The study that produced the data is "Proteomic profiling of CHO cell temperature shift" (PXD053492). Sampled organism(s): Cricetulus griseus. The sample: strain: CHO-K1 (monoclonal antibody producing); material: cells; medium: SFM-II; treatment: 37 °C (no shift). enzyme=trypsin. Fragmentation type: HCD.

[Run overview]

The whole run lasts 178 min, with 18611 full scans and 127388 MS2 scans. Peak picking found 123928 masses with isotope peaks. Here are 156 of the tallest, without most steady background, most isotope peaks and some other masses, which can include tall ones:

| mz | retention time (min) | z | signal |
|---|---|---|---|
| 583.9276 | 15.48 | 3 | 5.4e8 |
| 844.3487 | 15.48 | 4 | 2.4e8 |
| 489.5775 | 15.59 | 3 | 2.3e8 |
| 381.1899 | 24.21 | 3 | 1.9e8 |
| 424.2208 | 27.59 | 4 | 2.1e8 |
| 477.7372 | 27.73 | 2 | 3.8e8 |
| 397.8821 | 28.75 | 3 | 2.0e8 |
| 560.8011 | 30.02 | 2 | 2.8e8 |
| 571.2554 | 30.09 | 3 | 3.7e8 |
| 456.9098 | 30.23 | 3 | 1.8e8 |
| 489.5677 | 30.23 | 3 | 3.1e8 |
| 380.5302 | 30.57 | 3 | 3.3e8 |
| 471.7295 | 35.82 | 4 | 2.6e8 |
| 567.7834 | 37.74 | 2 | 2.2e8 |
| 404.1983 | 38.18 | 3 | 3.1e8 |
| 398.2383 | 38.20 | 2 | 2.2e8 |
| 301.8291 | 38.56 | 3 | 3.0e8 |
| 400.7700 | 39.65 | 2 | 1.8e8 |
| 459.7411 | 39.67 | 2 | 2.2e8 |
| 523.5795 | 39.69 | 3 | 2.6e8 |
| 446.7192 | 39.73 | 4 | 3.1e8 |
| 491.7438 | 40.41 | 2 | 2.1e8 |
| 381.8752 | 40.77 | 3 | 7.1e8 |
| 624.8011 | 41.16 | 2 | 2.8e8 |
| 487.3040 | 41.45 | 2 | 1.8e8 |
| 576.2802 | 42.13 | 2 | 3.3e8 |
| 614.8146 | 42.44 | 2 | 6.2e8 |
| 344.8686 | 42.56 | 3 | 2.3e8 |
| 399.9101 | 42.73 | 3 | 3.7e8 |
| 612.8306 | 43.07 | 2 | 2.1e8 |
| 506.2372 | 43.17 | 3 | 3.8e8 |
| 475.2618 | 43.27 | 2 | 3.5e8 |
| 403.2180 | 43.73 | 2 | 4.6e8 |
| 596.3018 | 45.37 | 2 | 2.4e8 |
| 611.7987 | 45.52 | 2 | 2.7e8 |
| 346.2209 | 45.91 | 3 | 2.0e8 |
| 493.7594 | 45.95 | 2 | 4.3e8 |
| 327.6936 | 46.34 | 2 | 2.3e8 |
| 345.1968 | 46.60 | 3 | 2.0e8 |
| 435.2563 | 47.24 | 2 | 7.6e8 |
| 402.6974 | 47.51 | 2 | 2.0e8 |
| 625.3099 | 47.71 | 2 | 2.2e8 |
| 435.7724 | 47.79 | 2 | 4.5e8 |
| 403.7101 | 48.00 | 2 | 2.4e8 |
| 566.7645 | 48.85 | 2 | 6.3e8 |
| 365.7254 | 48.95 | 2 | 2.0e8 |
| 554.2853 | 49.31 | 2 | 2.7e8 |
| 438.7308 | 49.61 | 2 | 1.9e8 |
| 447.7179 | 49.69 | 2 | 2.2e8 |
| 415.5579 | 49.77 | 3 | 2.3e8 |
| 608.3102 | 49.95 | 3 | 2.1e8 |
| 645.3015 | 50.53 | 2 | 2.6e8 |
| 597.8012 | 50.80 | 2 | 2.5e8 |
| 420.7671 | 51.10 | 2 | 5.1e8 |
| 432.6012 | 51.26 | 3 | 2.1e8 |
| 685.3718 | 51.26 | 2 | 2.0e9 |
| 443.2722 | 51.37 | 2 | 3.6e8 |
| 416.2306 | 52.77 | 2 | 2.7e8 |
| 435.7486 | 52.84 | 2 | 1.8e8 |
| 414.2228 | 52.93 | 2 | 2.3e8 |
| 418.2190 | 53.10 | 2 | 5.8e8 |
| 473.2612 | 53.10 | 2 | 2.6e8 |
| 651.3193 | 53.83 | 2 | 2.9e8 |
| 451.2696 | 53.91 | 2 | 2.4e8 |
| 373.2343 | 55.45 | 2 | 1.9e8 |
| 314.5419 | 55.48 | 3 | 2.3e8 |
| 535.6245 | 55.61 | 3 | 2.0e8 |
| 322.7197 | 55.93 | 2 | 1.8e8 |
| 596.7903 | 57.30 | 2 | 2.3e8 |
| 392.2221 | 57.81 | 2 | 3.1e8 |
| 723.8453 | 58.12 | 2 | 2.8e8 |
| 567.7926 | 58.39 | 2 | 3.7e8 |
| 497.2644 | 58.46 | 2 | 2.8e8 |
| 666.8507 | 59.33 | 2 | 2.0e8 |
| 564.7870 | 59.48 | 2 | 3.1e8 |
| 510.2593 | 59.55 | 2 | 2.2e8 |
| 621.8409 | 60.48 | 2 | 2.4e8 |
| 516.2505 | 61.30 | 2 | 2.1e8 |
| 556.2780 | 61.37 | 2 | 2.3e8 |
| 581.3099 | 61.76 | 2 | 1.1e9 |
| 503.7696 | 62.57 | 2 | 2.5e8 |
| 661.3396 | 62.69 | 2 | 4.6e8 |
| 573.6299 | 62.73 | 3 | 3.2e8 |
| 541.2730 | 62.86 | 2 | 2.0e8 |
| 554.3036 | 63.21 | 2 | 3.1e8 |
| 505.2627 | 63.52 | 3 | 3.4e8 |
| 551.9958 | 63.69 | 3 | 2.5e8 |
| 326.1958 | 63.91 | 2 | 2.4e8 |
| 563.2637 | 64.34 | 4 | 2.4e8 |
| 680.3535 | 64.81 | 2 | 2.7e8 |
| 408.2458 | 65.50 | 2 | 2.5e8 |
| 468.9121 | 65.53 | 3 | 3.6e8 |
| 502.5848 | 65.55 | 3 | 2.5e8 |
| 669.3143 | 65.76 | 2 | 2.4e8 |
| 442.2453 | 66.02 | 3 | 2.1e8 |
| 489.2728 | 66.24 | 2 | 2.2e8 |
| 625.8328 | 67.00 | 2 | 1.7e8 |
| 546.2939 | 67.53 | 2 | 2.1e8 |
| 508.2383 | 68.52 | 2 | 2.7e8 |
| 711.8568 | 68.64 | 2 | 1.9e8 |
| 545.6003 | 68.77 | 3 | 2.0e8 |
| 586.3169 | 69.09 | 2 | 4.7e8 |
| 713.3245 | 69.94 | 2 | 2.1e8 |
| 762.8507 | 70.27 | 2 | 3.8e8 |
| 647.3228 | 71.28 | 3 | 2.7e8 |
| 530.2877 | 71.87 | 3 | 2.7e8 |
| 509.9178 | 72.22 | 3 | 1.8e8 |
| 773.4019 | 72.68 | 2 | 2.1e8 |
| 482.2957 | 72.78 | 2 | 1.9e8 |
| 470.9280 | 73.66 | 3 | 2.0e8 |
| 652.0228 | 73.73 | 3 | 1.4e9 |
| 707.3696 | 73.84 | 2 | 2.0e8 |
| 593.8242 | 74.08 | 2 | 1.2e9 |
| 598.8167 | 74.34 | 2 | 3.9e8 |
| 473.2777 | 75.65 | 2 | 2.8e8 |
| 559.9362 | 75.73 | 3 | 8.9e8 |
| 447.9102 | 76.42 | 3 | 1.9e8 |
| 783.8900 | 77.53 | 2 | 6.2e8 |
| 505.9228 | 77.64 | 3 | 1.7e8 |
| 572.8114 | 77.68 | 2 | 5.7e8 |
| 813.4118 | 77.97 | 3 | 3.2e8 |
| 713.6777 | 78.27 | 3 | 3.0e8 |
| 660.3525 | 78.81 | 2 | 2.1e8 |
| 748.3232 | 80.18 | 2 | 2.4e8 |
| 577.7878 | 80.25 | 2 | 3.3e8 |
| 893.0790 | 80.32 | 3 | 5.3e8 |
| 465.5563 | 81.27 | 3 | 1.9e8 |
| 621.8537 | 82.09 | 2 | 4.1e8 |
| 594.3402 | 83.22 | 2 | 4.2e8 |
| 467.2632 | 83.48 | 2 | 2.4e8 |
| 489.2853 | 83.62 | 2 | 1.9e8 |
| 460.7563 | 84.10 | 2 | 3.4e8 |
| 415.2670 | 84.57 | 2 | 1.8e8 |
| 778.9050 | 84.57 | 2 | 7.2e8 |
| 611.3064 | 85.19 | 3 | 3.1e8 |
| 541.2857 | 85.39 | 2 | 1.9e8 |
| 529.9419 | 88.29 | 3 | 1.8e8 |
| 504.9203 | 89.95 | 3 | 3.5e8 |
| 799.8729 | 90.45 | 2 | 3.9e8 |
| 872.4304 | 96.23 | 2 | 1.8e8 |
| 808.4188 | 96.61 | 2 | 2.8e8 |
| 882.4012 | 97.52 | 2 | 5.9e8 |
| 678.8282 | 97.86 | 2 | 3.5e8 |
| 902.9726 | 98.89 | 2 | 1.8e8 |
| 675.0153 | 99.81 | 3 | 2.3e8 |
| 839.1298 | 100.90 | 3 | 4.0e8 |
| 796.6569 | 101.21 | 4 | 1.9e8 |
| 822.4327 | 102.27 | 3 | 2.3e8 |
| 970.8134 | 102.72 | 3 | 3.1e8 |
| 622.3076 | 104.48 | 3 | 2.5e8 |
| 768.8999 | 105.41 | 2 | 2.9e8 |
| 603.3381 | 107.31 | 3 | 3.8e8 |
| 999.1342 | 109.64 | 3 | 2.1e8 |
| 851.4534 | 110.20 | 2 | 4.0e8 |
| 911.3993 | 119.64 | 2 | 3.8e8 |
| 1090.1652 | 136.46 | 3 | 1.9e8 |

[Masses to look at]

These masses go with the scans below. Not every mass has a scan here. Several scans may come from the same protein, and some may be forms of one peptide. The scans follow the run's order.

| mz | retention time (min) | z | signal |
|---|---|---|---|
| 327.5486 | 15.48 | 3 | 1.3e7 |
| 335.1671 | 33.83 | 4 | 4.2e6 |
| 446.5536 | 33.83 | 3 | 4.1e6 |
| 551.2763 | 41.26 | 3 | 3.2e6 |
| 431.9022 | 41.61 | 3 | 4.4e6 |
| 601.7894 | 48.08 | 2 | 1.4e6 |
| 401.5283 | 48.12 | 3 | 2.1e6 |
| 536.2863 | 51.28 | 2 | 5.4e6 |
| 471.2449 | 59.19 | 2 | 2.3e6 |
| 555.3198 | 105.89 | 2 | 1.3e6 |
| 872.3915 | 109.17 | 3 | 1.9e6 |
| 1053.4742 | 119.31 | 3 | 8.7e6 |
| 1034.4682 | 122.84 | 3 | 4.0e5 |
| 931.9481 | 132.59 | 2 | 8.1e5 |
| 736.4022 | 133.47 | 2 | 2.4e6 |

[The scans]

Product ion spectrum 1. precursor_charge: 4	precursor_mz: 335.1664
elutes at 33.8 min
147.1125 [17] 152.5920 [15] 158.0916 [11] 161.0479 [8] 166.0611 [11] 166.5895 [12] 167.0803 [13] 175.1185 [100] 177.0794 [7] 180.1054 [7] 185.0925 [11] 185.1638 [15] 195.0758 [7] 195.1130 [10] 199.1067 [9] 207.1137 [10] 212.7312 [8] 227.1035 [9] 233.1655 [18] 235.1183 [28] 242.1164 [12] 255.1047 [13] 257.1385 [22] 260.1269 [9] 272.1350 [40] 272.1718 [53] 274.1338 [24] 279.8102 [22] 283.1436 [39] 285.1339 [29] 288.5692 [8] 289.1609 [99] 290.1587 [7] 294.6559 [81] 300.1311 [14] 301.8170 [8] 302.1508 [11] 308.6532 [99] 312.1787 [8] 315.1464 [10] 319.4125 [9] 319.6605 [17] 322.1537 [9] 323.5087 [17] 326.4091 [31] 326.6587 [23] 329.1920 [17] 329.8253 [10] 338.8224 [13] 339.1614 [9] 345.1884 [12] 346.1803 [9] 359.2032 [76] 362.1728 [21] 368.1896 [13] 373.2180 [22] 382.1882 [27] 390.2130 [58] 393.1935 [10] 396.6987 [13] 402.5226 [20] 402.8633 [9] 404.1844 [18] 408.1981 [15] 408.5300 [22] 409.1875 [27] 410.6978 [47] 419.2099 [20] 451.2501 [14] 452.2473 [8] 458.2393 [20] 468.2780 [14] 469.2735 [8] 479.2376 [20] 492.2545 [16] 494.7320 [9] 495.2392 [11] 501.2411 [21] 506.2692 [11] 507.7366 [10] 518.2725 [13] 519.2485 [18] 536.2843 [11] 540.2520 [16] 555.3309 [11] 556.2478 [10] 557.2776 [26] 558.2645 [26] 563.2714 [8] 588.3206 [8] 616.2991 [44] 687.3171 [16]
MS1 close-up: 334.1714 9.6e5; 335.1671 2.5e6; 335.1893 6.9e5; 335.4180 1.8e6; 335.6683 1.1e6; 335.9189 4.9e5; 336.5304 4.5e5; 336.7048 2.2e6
First choice: PPHFHFGQTNR
Match confidence: 0.99
Protein: Elongation factor 1-gamma (Eef1g, A0A9J7JHW4)
Fragment annotation: y1 175.1185 | y2 289.1609 | y3 390.2130 | y4 518.2725 | b2 195.1130 | b3^2 166.5895 | b4 479.2376 | b5 616.2991 | b5^2 308.6532 | b6^2 382.1882 | b7^2 410.6978 | b7^3 274.1338 | y1-17 158.0916 | y2-17 272.1350 | y4-17 501.2411 | y5-18 557.2776 | y5-17 558.2645 | y8-17^2 495.2392 | y9-18^2 563.2714 | int. PHFH 519.2485

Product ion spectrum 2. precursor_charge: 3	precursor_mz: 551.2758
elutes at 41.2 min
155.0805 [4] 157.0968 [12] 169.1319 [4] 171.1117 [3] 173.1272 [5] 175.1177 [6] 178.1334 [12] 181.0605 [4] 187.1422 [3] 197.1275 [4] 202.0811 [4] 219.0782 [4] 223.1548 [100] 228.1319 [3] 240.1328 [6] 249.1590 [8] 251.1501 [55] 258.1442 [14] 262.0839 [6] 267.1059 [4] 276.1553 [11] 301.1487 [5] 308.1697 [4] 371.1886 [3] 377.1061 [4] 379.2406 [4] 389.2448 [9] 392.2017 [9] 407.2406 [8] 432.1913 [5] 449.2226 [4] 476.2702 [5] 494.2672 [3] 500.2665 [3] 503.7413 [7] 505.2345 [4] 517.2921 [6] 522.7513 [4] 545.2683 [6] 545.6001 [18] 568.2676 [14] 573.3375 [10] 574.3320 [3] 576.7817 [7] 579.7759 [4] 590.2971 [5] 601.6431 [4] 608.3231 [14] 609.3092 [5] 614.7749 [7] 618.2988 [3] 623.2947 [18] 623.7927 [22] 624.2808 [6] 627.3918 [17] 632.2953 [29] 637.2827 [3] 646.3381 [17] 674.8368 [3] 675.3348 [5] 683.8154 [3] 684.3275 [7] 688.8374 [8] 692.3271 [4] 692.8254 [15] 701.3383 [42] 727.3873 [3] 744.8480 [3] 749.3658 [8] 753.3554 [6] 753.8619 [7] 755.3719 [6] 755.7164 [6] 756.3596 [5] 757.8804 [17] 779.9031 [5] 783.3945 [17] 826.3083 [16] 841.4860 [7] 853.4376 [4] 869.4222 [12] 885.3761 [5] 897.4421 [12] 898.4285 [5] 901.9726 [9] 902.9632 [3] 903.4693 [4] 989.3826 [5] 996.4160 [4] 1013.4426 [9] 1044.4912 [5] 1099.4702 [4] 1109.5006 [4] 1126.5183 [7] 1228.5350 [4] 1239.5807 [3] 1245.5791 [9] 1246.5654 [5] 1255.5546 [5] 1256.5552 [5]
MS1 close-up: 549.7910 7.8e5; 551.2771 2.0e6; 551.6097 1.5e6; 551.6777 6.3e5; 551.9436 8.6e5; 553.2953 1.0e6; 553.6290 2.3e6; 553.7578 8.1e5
First choice: HIGVSNFNHEQLEK
Match confidence: 0.99
Protein: 1,5-anhydro-D-fructose reductase (Akr1e2, G3GR83)
Fragment annotation: y2 276.1553 | y3 389.2448 | y4 517.2921 | y5 646.3381 | y6 783.3945 | y6^2 392.2017 | y7 897.4421 | y7^2 449.2226 | y8 1044.4912 | y8^2 522.7513 | y9^2 579.7759 | y10 1245.5791 | y10^2 623.2947 | y12^2 701.3383 | y13^2 757.8804 | b2 251.1501 | b3 308.1697 | b4 407.2406 | b5 494.2672 | b6 608.3231 | b7 755.3719 | b8 869.4222 | b9^2 503.7413 | b10^2 568.2676 | b11^2 632.2953 | b12^2 688.8374 | b13^2 753.3554 | y2-18 258.1442 | y4-17 500.2665 | y10-17 1228.5350 | y10-17^2 614.7749 | y12-18^2 692.3271 | y12-17^2 692.8254 | y13-17^2 749.3658 | b5-18 476.2702 | b6-18 590.2971 | b11-17 1246.5654 | b11-17^2 623.7927 | b13-17^2 744.8480 | a2 223.1548 | a4 379.2406 | a7 727.3873 | parent-18^3 545.2683 | parent-17^3 545.6001 | int. GV 157.0968 | int. IG 171.1117 | int. SN 202.0811 | int. HE 267.1059 | int. VSN 301.1487 | int. EQL 371.1886 | b13^2 13C 753.8619

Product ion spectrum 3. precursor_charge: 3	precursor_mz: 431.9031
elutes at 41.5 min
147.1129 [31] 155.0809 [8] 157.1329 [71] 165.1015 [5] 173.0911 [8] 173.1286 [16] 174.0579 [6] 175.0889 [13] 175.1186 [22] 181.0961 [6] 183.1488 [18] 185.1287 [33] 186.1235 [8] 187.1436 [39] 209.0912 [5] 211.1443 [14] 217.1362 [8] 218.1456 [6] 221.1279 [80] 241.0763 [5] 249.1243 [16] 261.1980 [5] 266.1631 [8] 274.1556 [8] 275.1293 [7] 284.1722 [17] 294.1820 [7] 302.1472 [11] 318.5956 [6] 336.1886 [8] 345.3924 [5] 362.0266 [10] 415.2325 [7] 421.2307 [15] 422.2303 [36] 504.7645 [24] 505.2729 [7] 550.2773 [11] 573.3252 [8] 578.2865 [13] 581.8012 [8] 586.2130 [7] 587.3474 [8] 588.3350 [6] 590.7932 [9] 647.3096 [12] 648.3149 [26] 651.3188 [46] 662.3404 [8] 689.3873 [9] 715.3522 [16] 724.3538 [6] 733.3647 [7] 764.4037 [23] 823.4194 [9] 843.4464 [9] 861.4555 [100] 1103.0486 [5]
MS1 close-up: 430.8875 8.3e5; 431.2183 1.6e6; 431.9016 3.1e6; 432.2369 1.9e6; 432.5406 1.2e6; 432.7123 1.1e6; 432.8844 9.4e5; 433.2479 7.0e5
First choice: LATFPLTEHHK
Match confidence: 0.99
Protein: 1,5-anhydro-D-fructose reductase (Akr1e2, G3GR83)
Fragment annotation: y1 147.1129 | y2 284.1722 | y3 421.2307 | y4 550.2773 | y5 651.3188 | y6 764.4037 | y7 861.4555 | y8^2 504.7645 | b2 185.1287 | y2-18 266.1631 | y7-18 843.4464 | y7-18^2 422.2303 | y10-18^2 581.8012 | b4-18 415.2325 | a2 157.1329 | int. AT-18 155.0809 | int. AT 173.0911 | int. PL-28 183.1488 | int. PL 211.1443 | int. TF-28 221.1279 | int. TF 249.1243 | int. PLTEHH 715.3522

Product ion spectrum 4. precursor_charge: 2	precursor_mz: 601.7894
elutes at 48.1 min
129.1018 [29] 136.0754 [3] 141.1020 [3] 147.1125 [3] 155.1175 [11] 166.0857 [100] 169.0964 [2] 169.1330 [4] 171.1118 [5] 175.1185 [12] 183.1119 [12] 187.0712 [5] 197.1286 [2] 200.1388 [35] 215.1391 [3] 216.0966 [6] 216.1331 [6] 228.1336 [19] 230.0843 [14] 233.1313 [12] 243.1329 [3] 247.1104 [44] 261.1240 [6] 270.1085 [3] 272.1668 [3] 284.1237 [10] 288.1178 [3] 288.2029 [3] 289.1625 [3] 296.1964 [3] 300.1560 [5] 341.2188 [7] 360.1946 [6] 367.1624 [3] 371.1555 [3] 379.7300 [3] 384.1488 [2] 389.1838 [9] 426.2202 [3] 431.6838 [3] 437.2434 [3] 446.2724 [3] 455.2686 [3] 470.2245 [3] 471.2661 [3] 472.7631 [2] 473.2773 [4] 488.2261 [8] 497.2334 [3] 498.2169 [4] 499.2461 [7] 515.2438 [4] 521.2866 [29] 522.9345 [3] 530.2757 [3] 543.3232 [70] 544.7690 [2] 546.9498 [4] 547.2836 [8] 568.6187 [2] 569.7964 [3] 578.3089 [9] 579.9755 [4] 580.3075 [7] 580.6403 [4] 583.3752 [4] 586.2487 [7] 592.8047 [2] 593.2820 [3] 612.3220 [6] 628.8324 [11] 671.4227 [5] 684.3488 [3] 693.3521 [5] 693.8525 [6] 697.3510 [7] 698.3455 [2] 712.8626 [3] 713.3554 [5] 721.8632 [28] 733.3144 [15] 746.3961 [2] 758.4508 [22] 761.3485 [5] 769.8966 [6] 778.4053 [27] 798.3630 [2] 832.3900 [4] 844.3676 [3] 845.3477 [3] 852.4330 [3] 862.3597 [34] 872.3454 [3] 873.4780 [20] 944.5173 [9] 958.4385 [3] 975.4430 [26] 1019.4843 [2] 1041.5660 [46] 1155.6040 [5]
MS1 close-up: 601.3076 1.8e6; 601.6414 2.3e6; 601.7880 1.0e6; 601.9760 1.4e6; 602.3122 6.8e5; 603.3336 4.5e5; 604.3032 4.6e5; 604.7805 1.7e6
First choice: NLIEFC[+57.0215]HNR
Match confidence: 0.99
Protein: 1,5-anhydro-D-fructose reductase (Akr1e2, G3GR83)
Fragment annotation: y1 175.1185 | y2 289.1625 | y3 426.2202 | y4 586.2487 | y5 733.3144 | y5^2 367.1624 | y6 862.3597 | y6^2 431.6838 | y7 975.4430 | y7^2 488.2261 | y8^2 544.7690 | b2 228.1336 | b3 341.2188 | a2 200.1388
Further peaks fit a co-eluting peptide: VM[+15.9949]LGETNPADSKPGTIR [z=3] - b2 247.1104 | y2 288.2029 | b3 360.1946 | y4 446.2724 | y5 543.3232 | y6 671.4227 | y7 758.4508 | b7 761.3485 | y8 873.4780 | y9 944.5173 | y10 1041.5660 | y11 1155.6040

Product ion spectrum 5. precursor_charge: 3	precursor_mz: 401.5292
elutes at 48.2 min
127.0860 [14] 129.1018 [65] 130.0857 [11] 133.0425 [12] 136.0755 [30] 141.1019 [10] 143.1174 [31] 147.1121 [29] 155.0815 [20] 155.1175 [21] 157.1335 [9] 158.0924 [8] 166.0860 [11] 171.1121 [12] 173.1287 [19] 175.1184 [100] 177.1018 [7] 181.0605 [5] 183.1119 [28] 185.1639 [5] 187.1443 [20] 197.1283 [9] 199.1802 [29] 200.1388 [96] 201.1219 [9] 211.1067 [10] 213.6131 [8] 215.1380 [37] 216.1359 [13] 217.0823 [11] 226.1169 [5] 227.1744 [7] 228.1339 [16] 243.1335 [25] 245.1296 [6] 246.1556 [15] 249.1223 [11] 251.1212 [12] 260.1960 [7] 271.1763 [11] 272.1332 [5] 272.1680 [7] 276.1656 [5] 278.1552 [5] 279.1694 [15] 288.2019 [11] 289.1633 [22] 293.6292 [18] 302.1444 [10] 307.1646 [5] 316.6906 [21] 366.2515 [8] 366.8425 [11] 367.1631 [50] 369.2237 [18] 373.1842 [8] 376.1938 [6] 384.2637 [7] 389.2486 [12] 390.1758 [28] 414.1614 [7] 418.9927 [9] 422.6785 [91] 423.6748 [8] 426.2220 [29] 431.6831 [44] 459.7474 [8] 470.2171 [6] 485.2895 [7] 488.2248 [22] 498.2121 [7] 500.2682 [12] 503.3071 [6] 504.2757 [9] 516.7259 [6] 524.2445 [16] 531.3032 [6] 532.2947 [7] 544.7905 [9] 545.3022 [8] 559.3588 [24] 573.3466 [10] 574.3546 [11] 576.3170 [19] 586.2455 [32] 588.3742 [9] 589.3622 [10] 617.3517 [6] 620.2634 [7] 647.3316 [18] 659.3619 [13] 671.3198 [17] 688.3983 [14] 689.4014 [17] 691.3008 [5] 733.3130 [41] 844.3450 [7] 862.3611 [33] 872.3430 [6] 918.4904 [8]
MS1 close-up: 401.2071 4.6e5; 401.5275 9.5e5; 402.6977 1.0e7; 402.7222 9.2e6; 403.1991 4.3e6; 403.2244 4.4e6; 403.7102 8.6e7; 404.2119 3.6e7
Same neutral mass as scan 4, in a different charge state and at about the same time. Shared peaks include that scan's y2, y3, y4, y5, y5^2, y6, y6^2 and y7^2.
First choice: NLIEFC[+57.0215]HNR
Match confidence: 0.99
Protein: 1,5-anhydro-D-fructose reductase (Akr1e2, G3GR83)
Fragment annotation: y1 175.1184 | y2 289.1633 | y3 426.2220 | y3^2 213.6131 | y4 586.2455 | y4^2 293.6292 | y5 733.3130 | y5^2 367.1631 | y6 862.3611 | y6^2 431.6831 | y7^2 488.2248 | b2 228.1339 | y1-17 158.0924 | y2-17 272.1332 | y6-18 844.3450 | y6-18^2 422.6785 | b2-17 211.1067 | a2 200.1388 | Imm-C(cam) 133.0425

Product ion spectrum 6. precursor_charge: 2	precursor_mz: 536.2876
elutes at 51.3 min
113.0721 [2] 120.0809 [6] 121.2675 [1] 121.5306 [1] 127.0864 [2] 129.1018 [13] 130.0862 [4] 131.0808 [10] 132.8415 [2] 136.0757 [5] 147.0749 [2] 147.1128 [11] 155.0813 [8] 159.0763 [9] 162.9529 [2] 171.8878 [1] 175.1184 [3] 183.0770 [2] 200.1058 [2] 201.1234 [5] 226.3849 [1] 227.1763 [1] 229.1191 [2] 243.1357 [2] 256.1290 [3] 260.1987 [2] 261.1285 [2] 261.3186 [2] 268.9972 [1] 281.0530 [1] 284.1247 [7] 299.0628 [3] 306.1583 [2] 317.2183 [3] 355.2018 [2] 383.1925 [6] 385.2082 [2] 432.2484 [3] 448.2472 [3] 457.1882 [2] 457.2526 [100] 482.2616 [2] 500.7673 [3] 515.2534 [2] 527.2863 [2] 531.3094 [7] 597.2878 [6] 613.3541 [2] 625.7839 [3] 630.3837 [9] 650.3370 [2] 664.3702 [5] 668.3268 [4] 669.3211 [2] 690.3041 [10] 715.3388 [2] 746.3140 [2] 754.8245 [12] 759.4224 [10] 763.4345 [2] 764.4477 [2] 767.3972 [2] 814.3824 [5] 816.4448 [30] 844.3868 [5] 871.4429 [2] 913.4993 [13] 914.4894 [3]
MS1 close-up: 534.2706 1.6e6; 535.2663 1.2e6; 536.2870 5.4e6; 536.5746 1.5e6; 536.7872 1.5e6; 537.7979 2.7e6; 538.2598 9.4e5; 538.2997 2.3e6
First choice: ASPGEVVDAVK
Match confidence: 0.99
Protein: 1,5-anhydro-D-fructose reductase (Akr1e2, G3GR83)
Fragment annotation: y1 147.1128 | y3 317.2183 | y4 432.2484 | y5 531.3094 | y6 630.3837 | y7 759.4224 | y8 816.4448 | y9 913.4993 | y9^2 457.2526 | y10^2 500.7673 | b2 159.0763 | b3 256.1290 | y1-18 129.1018 | y1-17 130.0862 | y6-17 613.3541 | y9-18^2 448.2472 | a2 131.0808 | parent-18^2 527.2863 | int. PG-28 127.0864 | int. PG 155.0813 | int. EV-28 201.1234 | int. EV 229.1191 | int. PGE 284.1247 | int. PGEV 383.1925 | int. GEVV 385.2082 | int. PGEVV 482.2616 | int. PGEVVD 597.2878

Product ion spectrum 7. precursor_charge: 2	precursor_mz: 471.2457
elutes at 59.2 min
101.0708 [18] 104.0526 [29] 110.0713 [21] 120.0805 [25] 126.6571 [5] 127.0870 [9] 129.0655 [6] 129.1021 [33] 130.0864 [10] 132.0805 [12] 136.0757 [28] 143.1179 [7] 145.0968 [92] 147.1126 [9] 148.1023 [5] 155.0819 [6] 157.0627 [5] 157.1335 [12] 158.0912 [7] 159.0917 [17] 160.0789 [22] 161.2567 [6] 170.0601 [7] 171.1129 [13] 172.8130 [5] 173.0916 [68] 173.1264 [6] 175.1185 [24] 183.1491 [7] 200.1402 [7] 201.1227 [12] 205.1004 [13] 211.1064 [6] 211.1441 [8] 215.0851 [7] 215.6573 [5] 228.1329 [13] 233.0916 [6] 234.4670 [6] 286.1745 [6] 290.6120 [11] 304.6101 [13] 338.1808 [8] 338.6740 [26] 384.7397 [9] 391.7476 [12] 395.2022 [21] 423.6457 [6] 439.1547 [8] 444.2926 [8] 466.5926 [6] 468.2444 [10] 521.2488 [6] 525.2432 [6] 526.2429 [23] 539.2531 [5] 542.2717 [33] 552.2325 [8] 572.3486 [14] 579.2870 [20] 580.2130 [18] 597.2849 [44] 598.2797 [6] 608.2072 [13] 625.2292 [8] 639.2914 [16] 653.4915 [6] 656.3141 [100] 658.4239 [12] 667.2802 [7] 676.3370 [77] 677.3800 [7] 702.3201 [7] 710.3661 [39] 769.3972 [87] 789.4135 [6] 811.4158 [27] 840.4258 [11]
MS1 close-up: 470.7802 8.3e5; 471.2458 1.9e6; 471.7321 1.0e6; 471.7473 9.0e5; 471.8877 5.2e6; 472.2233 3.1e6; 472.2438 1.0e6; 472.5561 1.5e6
First choice: TAINFGYR
Match confidence: 0.99
Protein: 1,5-anhydro-D-fructose reductase (Akr1e2, G3GR83)
Fragment annotation: y1 175.1185 | y2 338.1808 | y3 395.2022 | y4 542.2717 | y5 656.3141 | y6 769.3972 | y7 840.4258 | b2 173.0916 | b3 286.1745 | y1-17 158.0912 | y4-17 525.2432 | y5-17 639.2914 | b2-18 155.0819 | a2 145.0968 | int. IN-28 200.1402 | int. IN 228.1329 | Imm-F 120.0805 | Imm-Y 136.0757

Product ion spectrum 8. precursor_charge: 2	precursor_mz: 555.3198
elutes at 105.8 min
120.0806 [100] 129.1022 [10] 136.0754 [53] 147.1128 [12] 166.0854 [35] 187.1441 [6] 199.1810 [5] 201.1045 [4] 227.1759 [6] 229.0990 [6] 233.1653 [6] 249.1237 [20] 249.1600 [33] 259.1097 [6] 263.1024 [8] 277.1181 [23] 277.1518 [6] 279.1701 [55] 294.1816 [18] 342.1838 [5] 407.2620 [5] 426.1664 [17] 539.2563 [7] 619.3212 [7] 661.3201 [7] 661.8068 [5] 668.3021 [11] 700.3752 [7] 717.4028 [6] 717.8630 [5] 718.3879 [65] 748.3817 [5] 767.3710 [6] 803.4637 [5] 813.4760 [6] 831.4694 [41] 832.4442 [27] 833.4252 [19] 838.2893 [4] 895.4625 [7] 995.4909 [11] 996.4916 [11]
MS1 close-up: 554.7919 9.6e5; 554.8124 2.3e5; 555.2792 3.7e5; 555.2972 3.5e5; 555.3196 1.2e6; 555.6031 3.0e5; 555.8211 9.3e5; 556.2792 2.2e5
First choice: KNAFASVILF
Match confidence: 0.80
Not ruled out: anything else (prob. 0.20)
Protein: Elongation factor 1-gamma (Eef1g, A0A9J7JHW4), if the peptide is right
Fragment annotation: y1 166.0854 | y2 279.1701 | b6 619.3212 | b7 718.3879 | b8 831.4694 | b7-18 700.3752 | b8-18 813.4760 | int. IL-28 199.1810 | int. IL 227.1759 | Imm-F 120.0806

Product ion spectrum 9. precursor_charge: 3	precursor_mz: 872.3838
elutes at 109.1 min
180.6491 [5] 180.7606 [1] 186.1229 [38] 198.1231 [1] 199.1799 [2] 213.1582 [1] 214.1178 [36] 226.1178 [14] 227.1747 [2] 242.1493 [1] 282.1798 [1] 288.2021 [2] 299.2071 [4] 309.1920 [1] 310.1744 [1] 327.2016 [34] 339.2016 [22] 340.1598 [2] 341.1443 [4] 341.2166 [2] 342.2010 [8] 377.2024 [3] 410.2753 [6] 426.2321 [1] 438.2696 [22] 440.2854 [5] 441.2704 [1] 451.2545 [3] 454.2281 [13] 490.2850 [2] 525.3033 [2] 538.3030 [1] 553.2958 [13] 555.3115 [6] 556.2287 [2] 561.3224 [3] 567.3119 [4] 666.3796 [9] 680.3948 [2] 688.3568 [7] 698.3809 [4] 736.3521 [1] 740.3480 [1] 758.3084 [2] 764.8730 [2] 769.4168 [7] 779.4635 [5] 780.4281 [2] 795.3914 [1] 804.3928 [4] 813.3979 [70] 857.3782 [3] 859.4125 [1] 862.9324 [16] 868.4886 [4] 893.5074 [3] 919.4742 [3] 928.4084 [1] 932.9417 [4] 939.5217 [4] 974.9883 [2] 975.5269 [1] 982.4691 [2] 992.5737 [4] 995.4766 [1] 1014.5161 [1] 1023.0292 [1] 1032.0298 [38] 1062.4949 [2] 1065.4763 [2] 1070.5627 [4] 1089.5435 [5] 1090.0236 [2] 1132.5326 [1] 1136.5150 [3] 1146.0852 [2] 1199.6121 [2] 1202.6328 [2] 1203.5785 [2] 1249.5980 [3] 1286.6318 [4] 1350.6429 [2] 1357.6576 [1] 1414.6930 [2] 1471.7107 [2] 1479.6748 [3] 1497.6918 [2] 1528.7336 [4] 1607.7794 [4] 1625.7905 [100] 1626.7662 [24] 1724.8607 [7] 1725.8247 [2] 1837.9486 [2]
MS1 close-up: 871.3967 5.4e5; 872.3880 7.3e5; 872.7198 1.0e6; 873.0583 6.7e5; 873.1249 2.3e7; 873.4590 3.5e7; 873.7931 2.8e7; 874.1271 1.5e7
First choice: GDDGFC[+57.0215]VFESNAIAHYVSNEDLR
Match confidence: 0.75
Not ruled out: anything else (prob. 0.25)
Protein: Elongation factor 1-gamma (Eef1g, A0A9J7JHW4), if the peptide is right
Fragment annotation: y2 288.2021 | y8 995.4766 | y9 1132.5326 | y10 1203.5785 | y15^2 859.4125 | y16^2 932.9417 | y17^2 982.4691 | y18^2 1062.4949

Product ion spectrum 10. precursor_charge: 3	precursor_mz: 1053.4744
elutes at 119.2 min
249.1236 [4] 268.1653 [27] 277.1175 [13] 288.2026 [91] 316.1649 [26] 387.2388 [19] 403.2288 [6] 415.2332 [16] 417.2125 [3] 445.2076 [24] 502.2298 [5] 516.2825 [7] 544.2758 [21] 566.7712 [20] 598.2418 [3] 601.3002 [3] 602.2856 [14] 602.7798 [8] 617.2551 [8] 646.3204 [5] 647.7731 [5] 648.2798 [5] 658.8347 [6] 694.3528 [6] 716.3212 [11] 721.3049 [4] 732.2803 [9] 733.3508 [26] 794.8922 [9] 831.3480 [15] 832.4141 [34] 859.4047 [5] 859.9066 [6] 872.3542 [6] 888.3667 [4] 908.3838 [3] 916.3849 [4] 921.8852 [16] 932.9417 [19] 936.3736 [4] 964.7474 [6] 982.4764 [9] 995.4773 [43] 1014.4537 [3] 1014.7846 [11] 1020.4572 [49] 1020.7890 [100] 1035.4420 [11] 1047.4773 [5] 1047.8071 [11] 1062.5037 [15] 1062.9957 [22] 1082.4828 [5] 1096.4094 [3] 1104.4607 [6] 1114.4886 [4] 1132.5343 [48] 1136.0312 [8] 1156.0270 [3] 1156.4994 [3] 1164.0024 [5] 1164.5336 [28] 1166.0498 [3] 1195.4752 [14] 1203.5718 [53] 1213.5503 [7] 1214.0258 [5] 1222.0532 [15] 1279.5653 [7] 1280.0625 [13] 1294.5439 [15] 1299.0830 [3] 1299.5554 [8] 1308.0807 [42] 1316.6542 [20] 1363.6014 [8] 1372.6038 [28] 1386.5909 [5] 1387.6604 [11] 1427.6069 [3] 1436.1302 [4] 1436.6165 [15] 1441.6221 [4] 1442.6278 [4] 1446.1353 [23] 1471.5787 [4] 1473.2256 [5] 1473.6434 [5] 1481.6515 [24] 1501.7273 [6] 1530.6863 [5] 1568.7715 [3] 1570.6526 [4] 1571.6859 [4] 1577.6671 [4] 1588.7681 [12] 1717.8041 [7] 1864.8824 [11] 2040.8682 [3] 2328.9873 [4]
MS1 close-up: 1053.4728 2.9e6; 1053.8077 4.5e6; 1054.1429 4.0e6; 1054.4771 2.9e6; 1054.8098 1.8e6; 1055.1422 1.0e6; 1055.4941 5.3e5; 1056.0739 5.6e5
First choice: PVAFEGDDGFC[+57.0215]VFESNAIAHYVSNEDLR
Match confidence: 0.45
Not ruled out: VPAFEGDDGFC[+57.0215]VFESNAIAHYVSNEDLR (prob. 0.30); anything else (prob. 0.25)
Fragment annotation (best match): y2 288.2026 | y3 403.2288 | y5 646.3204 | y6 733.3508 | y7 832.4141 | y8 995.4773 | y9 1132.5343 | y9^2 566.7712 | y10 1203.5718 | y10^2 602.2856 | y11 1316.6542 | y11^2 658.8347 | y12^2 694.3528 | y13 1501.7273 | y14 1588.7681 | y14^2 794.8922 | y15 1717.8041 | y15^2 859.4047 | y16 1864.8824 | y16^2 932.9417 | y17^2 982.4764 | y18^2 1062.5037 | y19^2 1136.0312 | y20^2 1164.5336 | y21^2 1222.0532 | y22^2 1279.5653 | y23^2 1308.0807 | y24^2 1372.6038 | y25^2 1446.1353 | y26^2 1481.6515 | b3 268.1653 | b4 415.2332 | b5 544.2758 | b6 601.3002 | b7 716.3212 | b8 831.3480 | b9 888.3667 | b10 1035.4420 | b11 1195.4752 | b12 1294.5439 | b13 1441.6221 | b14 1570.6526 | b20^2 1082.4828 | b21^2 1164.0024 | b22^2 1213.5503 | b26^2 1436.1302 | y20-17^2 1156.0270 | y23-18^2 1299.0830 | y23-17^2 1299.5554 | y24-18^2 1363.6014 | b26-17^2 1427.6069 | a4 387.2388 | a5 516.2825 | parent-18^3 1047.4773 | parent-17^3 1047.8071 | int. FE-28 249.1236 | int. FE 277.1175 | y15^2 13C 859.9066 | y22^2 13C 1280.0625 | b13 13C 1442.6278

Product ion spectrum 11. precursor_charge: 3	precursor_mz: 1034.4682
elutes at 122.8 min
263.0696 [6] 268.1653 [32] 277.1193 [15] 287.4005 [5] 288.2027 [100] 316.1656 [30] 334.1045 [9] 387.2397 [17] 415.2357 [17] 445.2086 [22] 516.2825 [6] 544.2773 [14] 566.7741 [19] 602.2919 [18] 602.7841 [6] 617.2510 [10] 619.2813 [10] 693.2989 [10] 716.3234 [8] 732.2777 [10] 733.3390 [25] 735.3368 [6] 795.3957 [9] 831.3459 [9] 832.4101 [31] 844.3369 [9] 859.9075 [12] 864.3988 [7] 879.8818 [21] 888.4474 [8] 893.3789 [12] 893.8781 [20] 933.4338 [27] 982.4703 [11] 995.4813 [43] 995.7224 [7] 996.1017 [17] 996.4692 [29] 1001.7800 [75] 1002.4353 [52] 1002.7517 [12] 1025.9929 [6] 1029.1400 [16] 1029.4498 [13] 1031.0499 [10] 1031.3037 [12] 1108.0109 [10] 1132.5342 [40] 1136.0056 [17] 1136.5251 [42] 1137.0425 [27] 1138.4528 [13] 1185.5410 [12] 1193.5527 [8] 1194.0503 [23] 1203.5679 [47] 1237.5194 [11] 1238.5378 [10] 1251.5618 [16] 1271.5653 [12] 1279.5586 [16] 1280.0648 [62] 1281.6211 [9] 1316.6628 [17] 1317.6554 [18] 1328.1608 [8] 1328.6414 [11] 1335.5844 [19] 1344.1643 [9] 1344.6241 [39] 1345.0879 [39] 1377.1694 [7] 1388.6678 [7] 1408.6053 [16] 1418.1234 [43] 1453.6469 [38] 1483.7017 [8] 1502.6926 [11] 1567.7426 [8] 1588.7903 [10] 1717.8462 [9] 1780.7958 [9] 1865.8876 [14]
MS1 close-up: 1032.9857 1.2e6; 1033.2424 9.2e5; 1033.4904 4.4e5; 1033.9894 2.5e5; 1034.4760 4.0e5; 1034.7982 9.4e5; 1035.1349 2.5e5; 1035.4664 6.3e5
First choice: VPAFEGDDGFCVFESNAIAHYVSNEDLR
Match confidence: 0.99
Protein: Elongation factor 1-gamma (Eef1g, A0A9J7JHW4)
Fragment annotation: y2 288.2027 | y6 733.3390 | y7 832.4101 | y8 995.4813 | y9 1132.5342 | y9^2 566.7741 | y10 1203.5679 | y10^2 602.2919 | y11 1316.6628 | y14 1588.7903 | y15 1717.8462 | y17^2 982.4703 | y21^2 1193.5527 | y23^2 1279.5586 | b3 268.1653 | b4 415.2357 | b5 544.2773 | b7 716.3234 | b8 831.3459 | b11 1138.4528 | b12 1237.5194 | y10-18 1185.5410 | y13-18 1483.7017 | y24-17^2 1335.5844 | y25-18^2 1408.6053 | a4 387.2397 | a5 516.2825 | int. PAF 316.1656 | int. PAFE 445.2086 | y21^2 13C 1194.0503 | y11 13C 1317.6554

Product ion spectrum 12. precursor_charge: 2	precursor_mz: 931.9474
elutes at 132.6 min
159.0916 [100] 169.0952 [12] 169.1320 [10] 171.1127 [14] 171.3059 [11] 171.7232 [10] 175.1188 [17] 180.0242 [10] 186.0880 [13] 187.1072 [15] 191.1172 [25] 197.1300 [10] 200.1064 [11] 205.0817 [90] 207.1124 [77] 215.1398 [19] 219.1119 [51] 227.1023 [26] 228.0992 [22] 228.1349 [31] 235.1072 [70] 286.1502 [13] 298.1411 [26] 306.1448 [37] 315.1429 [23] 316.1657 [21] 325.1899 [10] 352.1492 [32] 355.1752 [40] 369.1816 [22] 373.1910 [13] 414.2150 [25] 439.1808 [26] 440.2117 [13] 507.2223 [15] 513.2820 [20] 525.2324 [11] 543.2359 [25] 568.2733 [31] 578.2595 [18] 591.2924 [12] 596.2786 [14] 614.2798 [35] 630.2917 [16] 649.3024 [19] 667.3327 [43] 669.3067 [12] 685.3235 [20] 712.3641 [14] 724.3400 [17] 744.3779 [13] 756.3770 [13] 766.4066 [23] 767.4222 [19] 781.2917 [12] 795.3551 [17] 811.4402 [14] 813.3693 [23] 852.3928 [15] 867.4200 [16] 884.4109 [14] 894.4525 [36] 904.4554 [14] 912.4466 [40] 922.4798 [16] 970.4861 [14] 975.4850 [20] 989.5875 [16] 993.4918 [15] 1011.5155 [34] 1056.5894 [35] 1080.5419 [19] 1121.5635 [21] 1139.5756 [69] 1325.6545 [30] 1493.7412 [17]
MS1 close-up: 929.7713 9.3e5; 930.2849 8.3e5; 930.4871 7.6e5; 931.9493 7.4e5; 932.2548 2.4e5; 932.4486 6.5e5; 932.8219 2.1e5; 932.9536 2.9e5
First choice: GSTPEAAAQVVQWVSFAD
Match confidence: 0.99
Protein: Elongation factor 1-gamma (Eef1g, A0A9J7JHW4)
Fragment annotation: y2 205.0817 | y3 352.1492 | y4 439.1808 | y6 724.3400 | y7 852.3928 | b6 543.2359 | b7 614.2798 | b8 685.3235 | b9 813.3693 | b10 912.4466 | b11 1011.5155 | b12 1139.5756 | b13 1325.6545 | b3-18 228.0992 | b6-18 525.2324 | b7-18 596.2786 | b9-18 795.3551 | b11-18 993.4918 | b12-18 1121.5635 | b15-18 1493.7412 | int. PEA 298.1411 | int. SFA 306.1448 | int. WVS-18 355.1752 | int. PEAA 369.1816 | int. WVS 373.1910 | int. VQW 414.2150 | int. VVQW 513.2820 | int. PEAAAQ 568.2733 | Imm-W 159.0916

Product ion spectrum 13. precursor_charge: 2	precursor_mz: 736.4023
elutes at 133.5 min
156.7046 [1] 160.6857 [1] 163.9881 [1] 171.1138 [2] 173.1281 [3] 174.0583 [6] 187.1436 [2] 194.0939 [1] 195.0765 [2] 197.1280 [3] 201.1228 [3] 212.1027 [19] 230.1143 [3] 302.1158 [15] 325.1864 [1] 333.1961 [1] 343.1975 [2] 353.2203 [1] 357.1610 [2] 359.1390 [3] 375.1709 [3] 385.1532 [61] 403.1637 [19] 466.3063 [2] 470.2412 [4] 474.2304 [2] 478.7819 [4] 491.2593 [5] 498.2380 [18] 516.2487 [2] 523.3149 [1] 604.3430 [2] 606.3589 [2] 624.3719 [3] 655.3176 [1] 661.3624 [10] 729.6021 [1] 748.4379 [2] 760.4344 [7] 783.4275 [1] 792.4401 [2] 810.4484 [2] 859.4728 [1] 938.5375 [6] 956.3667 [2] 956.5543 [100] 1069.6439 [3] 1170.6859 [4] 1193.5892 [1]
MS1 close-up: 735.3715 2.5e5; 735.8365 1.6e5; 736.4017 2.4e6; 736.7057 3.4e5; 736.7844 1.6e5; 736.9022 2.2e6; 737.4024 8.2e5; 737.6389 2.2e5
First choice: [+42.0106]-MQTIPVVGLGTWK
Match confidence: 0.99
Protein: 1,5-anhydro-D-fructose reductase (Akr1e2, G3GR83)
Fragment annotation: y2 333.1961 | y4 491.2593 | y5 604.3430 | y6 661.3624 | y7 760.4344 | y9 956.5543 | y9^2 478.7819 | y10 1069.6439 | y11 1170.6859 | b1 174.0583 | b2 302.1158 | b3 403.1637 | b4 516.2487 | y4-17 474.2304 | y9-18 938.5375 | b3-18 385.1532 | b4-18 498.2380 | a3 375.1709 | int. GL 171.1138 | int. PV 197.1280 | int. QT-18 212.1027 | int. QT 230.1143 | int. QTI-18 325.1864 | int. QTI 343.1975 | int. PVVG 353.2203

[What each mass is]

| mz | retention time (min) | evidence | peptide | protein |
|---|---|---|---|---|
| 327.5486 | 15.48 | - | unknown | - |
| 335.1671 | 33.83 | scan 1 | PPHFHFGQTNR | Eef1g |
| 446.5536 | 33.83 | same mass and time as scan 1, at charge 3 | PPHFHFGQTNR | Eef1g |
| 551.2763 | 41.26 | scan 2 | HIGVSNFNHEQLEK | Akr1e2 |
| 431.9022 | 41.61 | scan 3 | LATFPLTEHHK | Akr1e2 |
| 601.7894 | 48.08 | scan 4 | NLIEFC[+57.0215]HNR | Akr1e2 |
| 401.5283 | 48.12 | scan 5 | NLIEFC[+57.0215]HNR | Akr1e2 |
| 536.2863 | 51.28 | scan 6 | ASPGEVVDAVK | Akr1e2 |
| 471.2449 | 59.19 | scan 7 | TAINFGYR | Akr1e2 |
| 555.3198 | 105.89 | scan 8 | KNAFASVILF (uncertain) | Eef1g, if the peptide is right |
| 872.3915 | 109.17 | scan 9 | GDDGFC[+57.0215]VFESNAIAHYVSNEDLR (uncertain) | Eef1g, if the peptide is right |
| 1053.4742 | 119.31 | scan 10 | PVAFEGDDGFC[+57.0215]VFESNAIAHYVSNEDLR (only a guess) | - |
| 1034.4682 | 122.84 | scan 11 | VPAFEGDDGFCVFESNAIAHYVSNEDLR | Eef1g |
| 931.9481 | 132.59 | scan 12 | GSTPEAAAQVVQWVSFAD | Eef1g |
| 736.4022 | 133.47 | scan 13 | [+42.0106]-MQTIPVVGLGTWK | Akr1e2 |

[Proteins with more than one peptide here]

- Scans 1, 11 and 12: 3 peptides of Elongation factor 1-gamma (Eef1g, A0A9J7JHW4). These scans cover residues 35-45 and 58-103 of its 437 residues. Scans 8 and 9 may belong here too.
- Scans 2, 3, 4, 5, 6, 7 and 13: 6 peptides of 1,5-anhydro-D-fructose reductase (Akr1e2, G3GR83). These scans cover residues 1-32, 147-160, 186-194 and 283-293 of its 301 residues.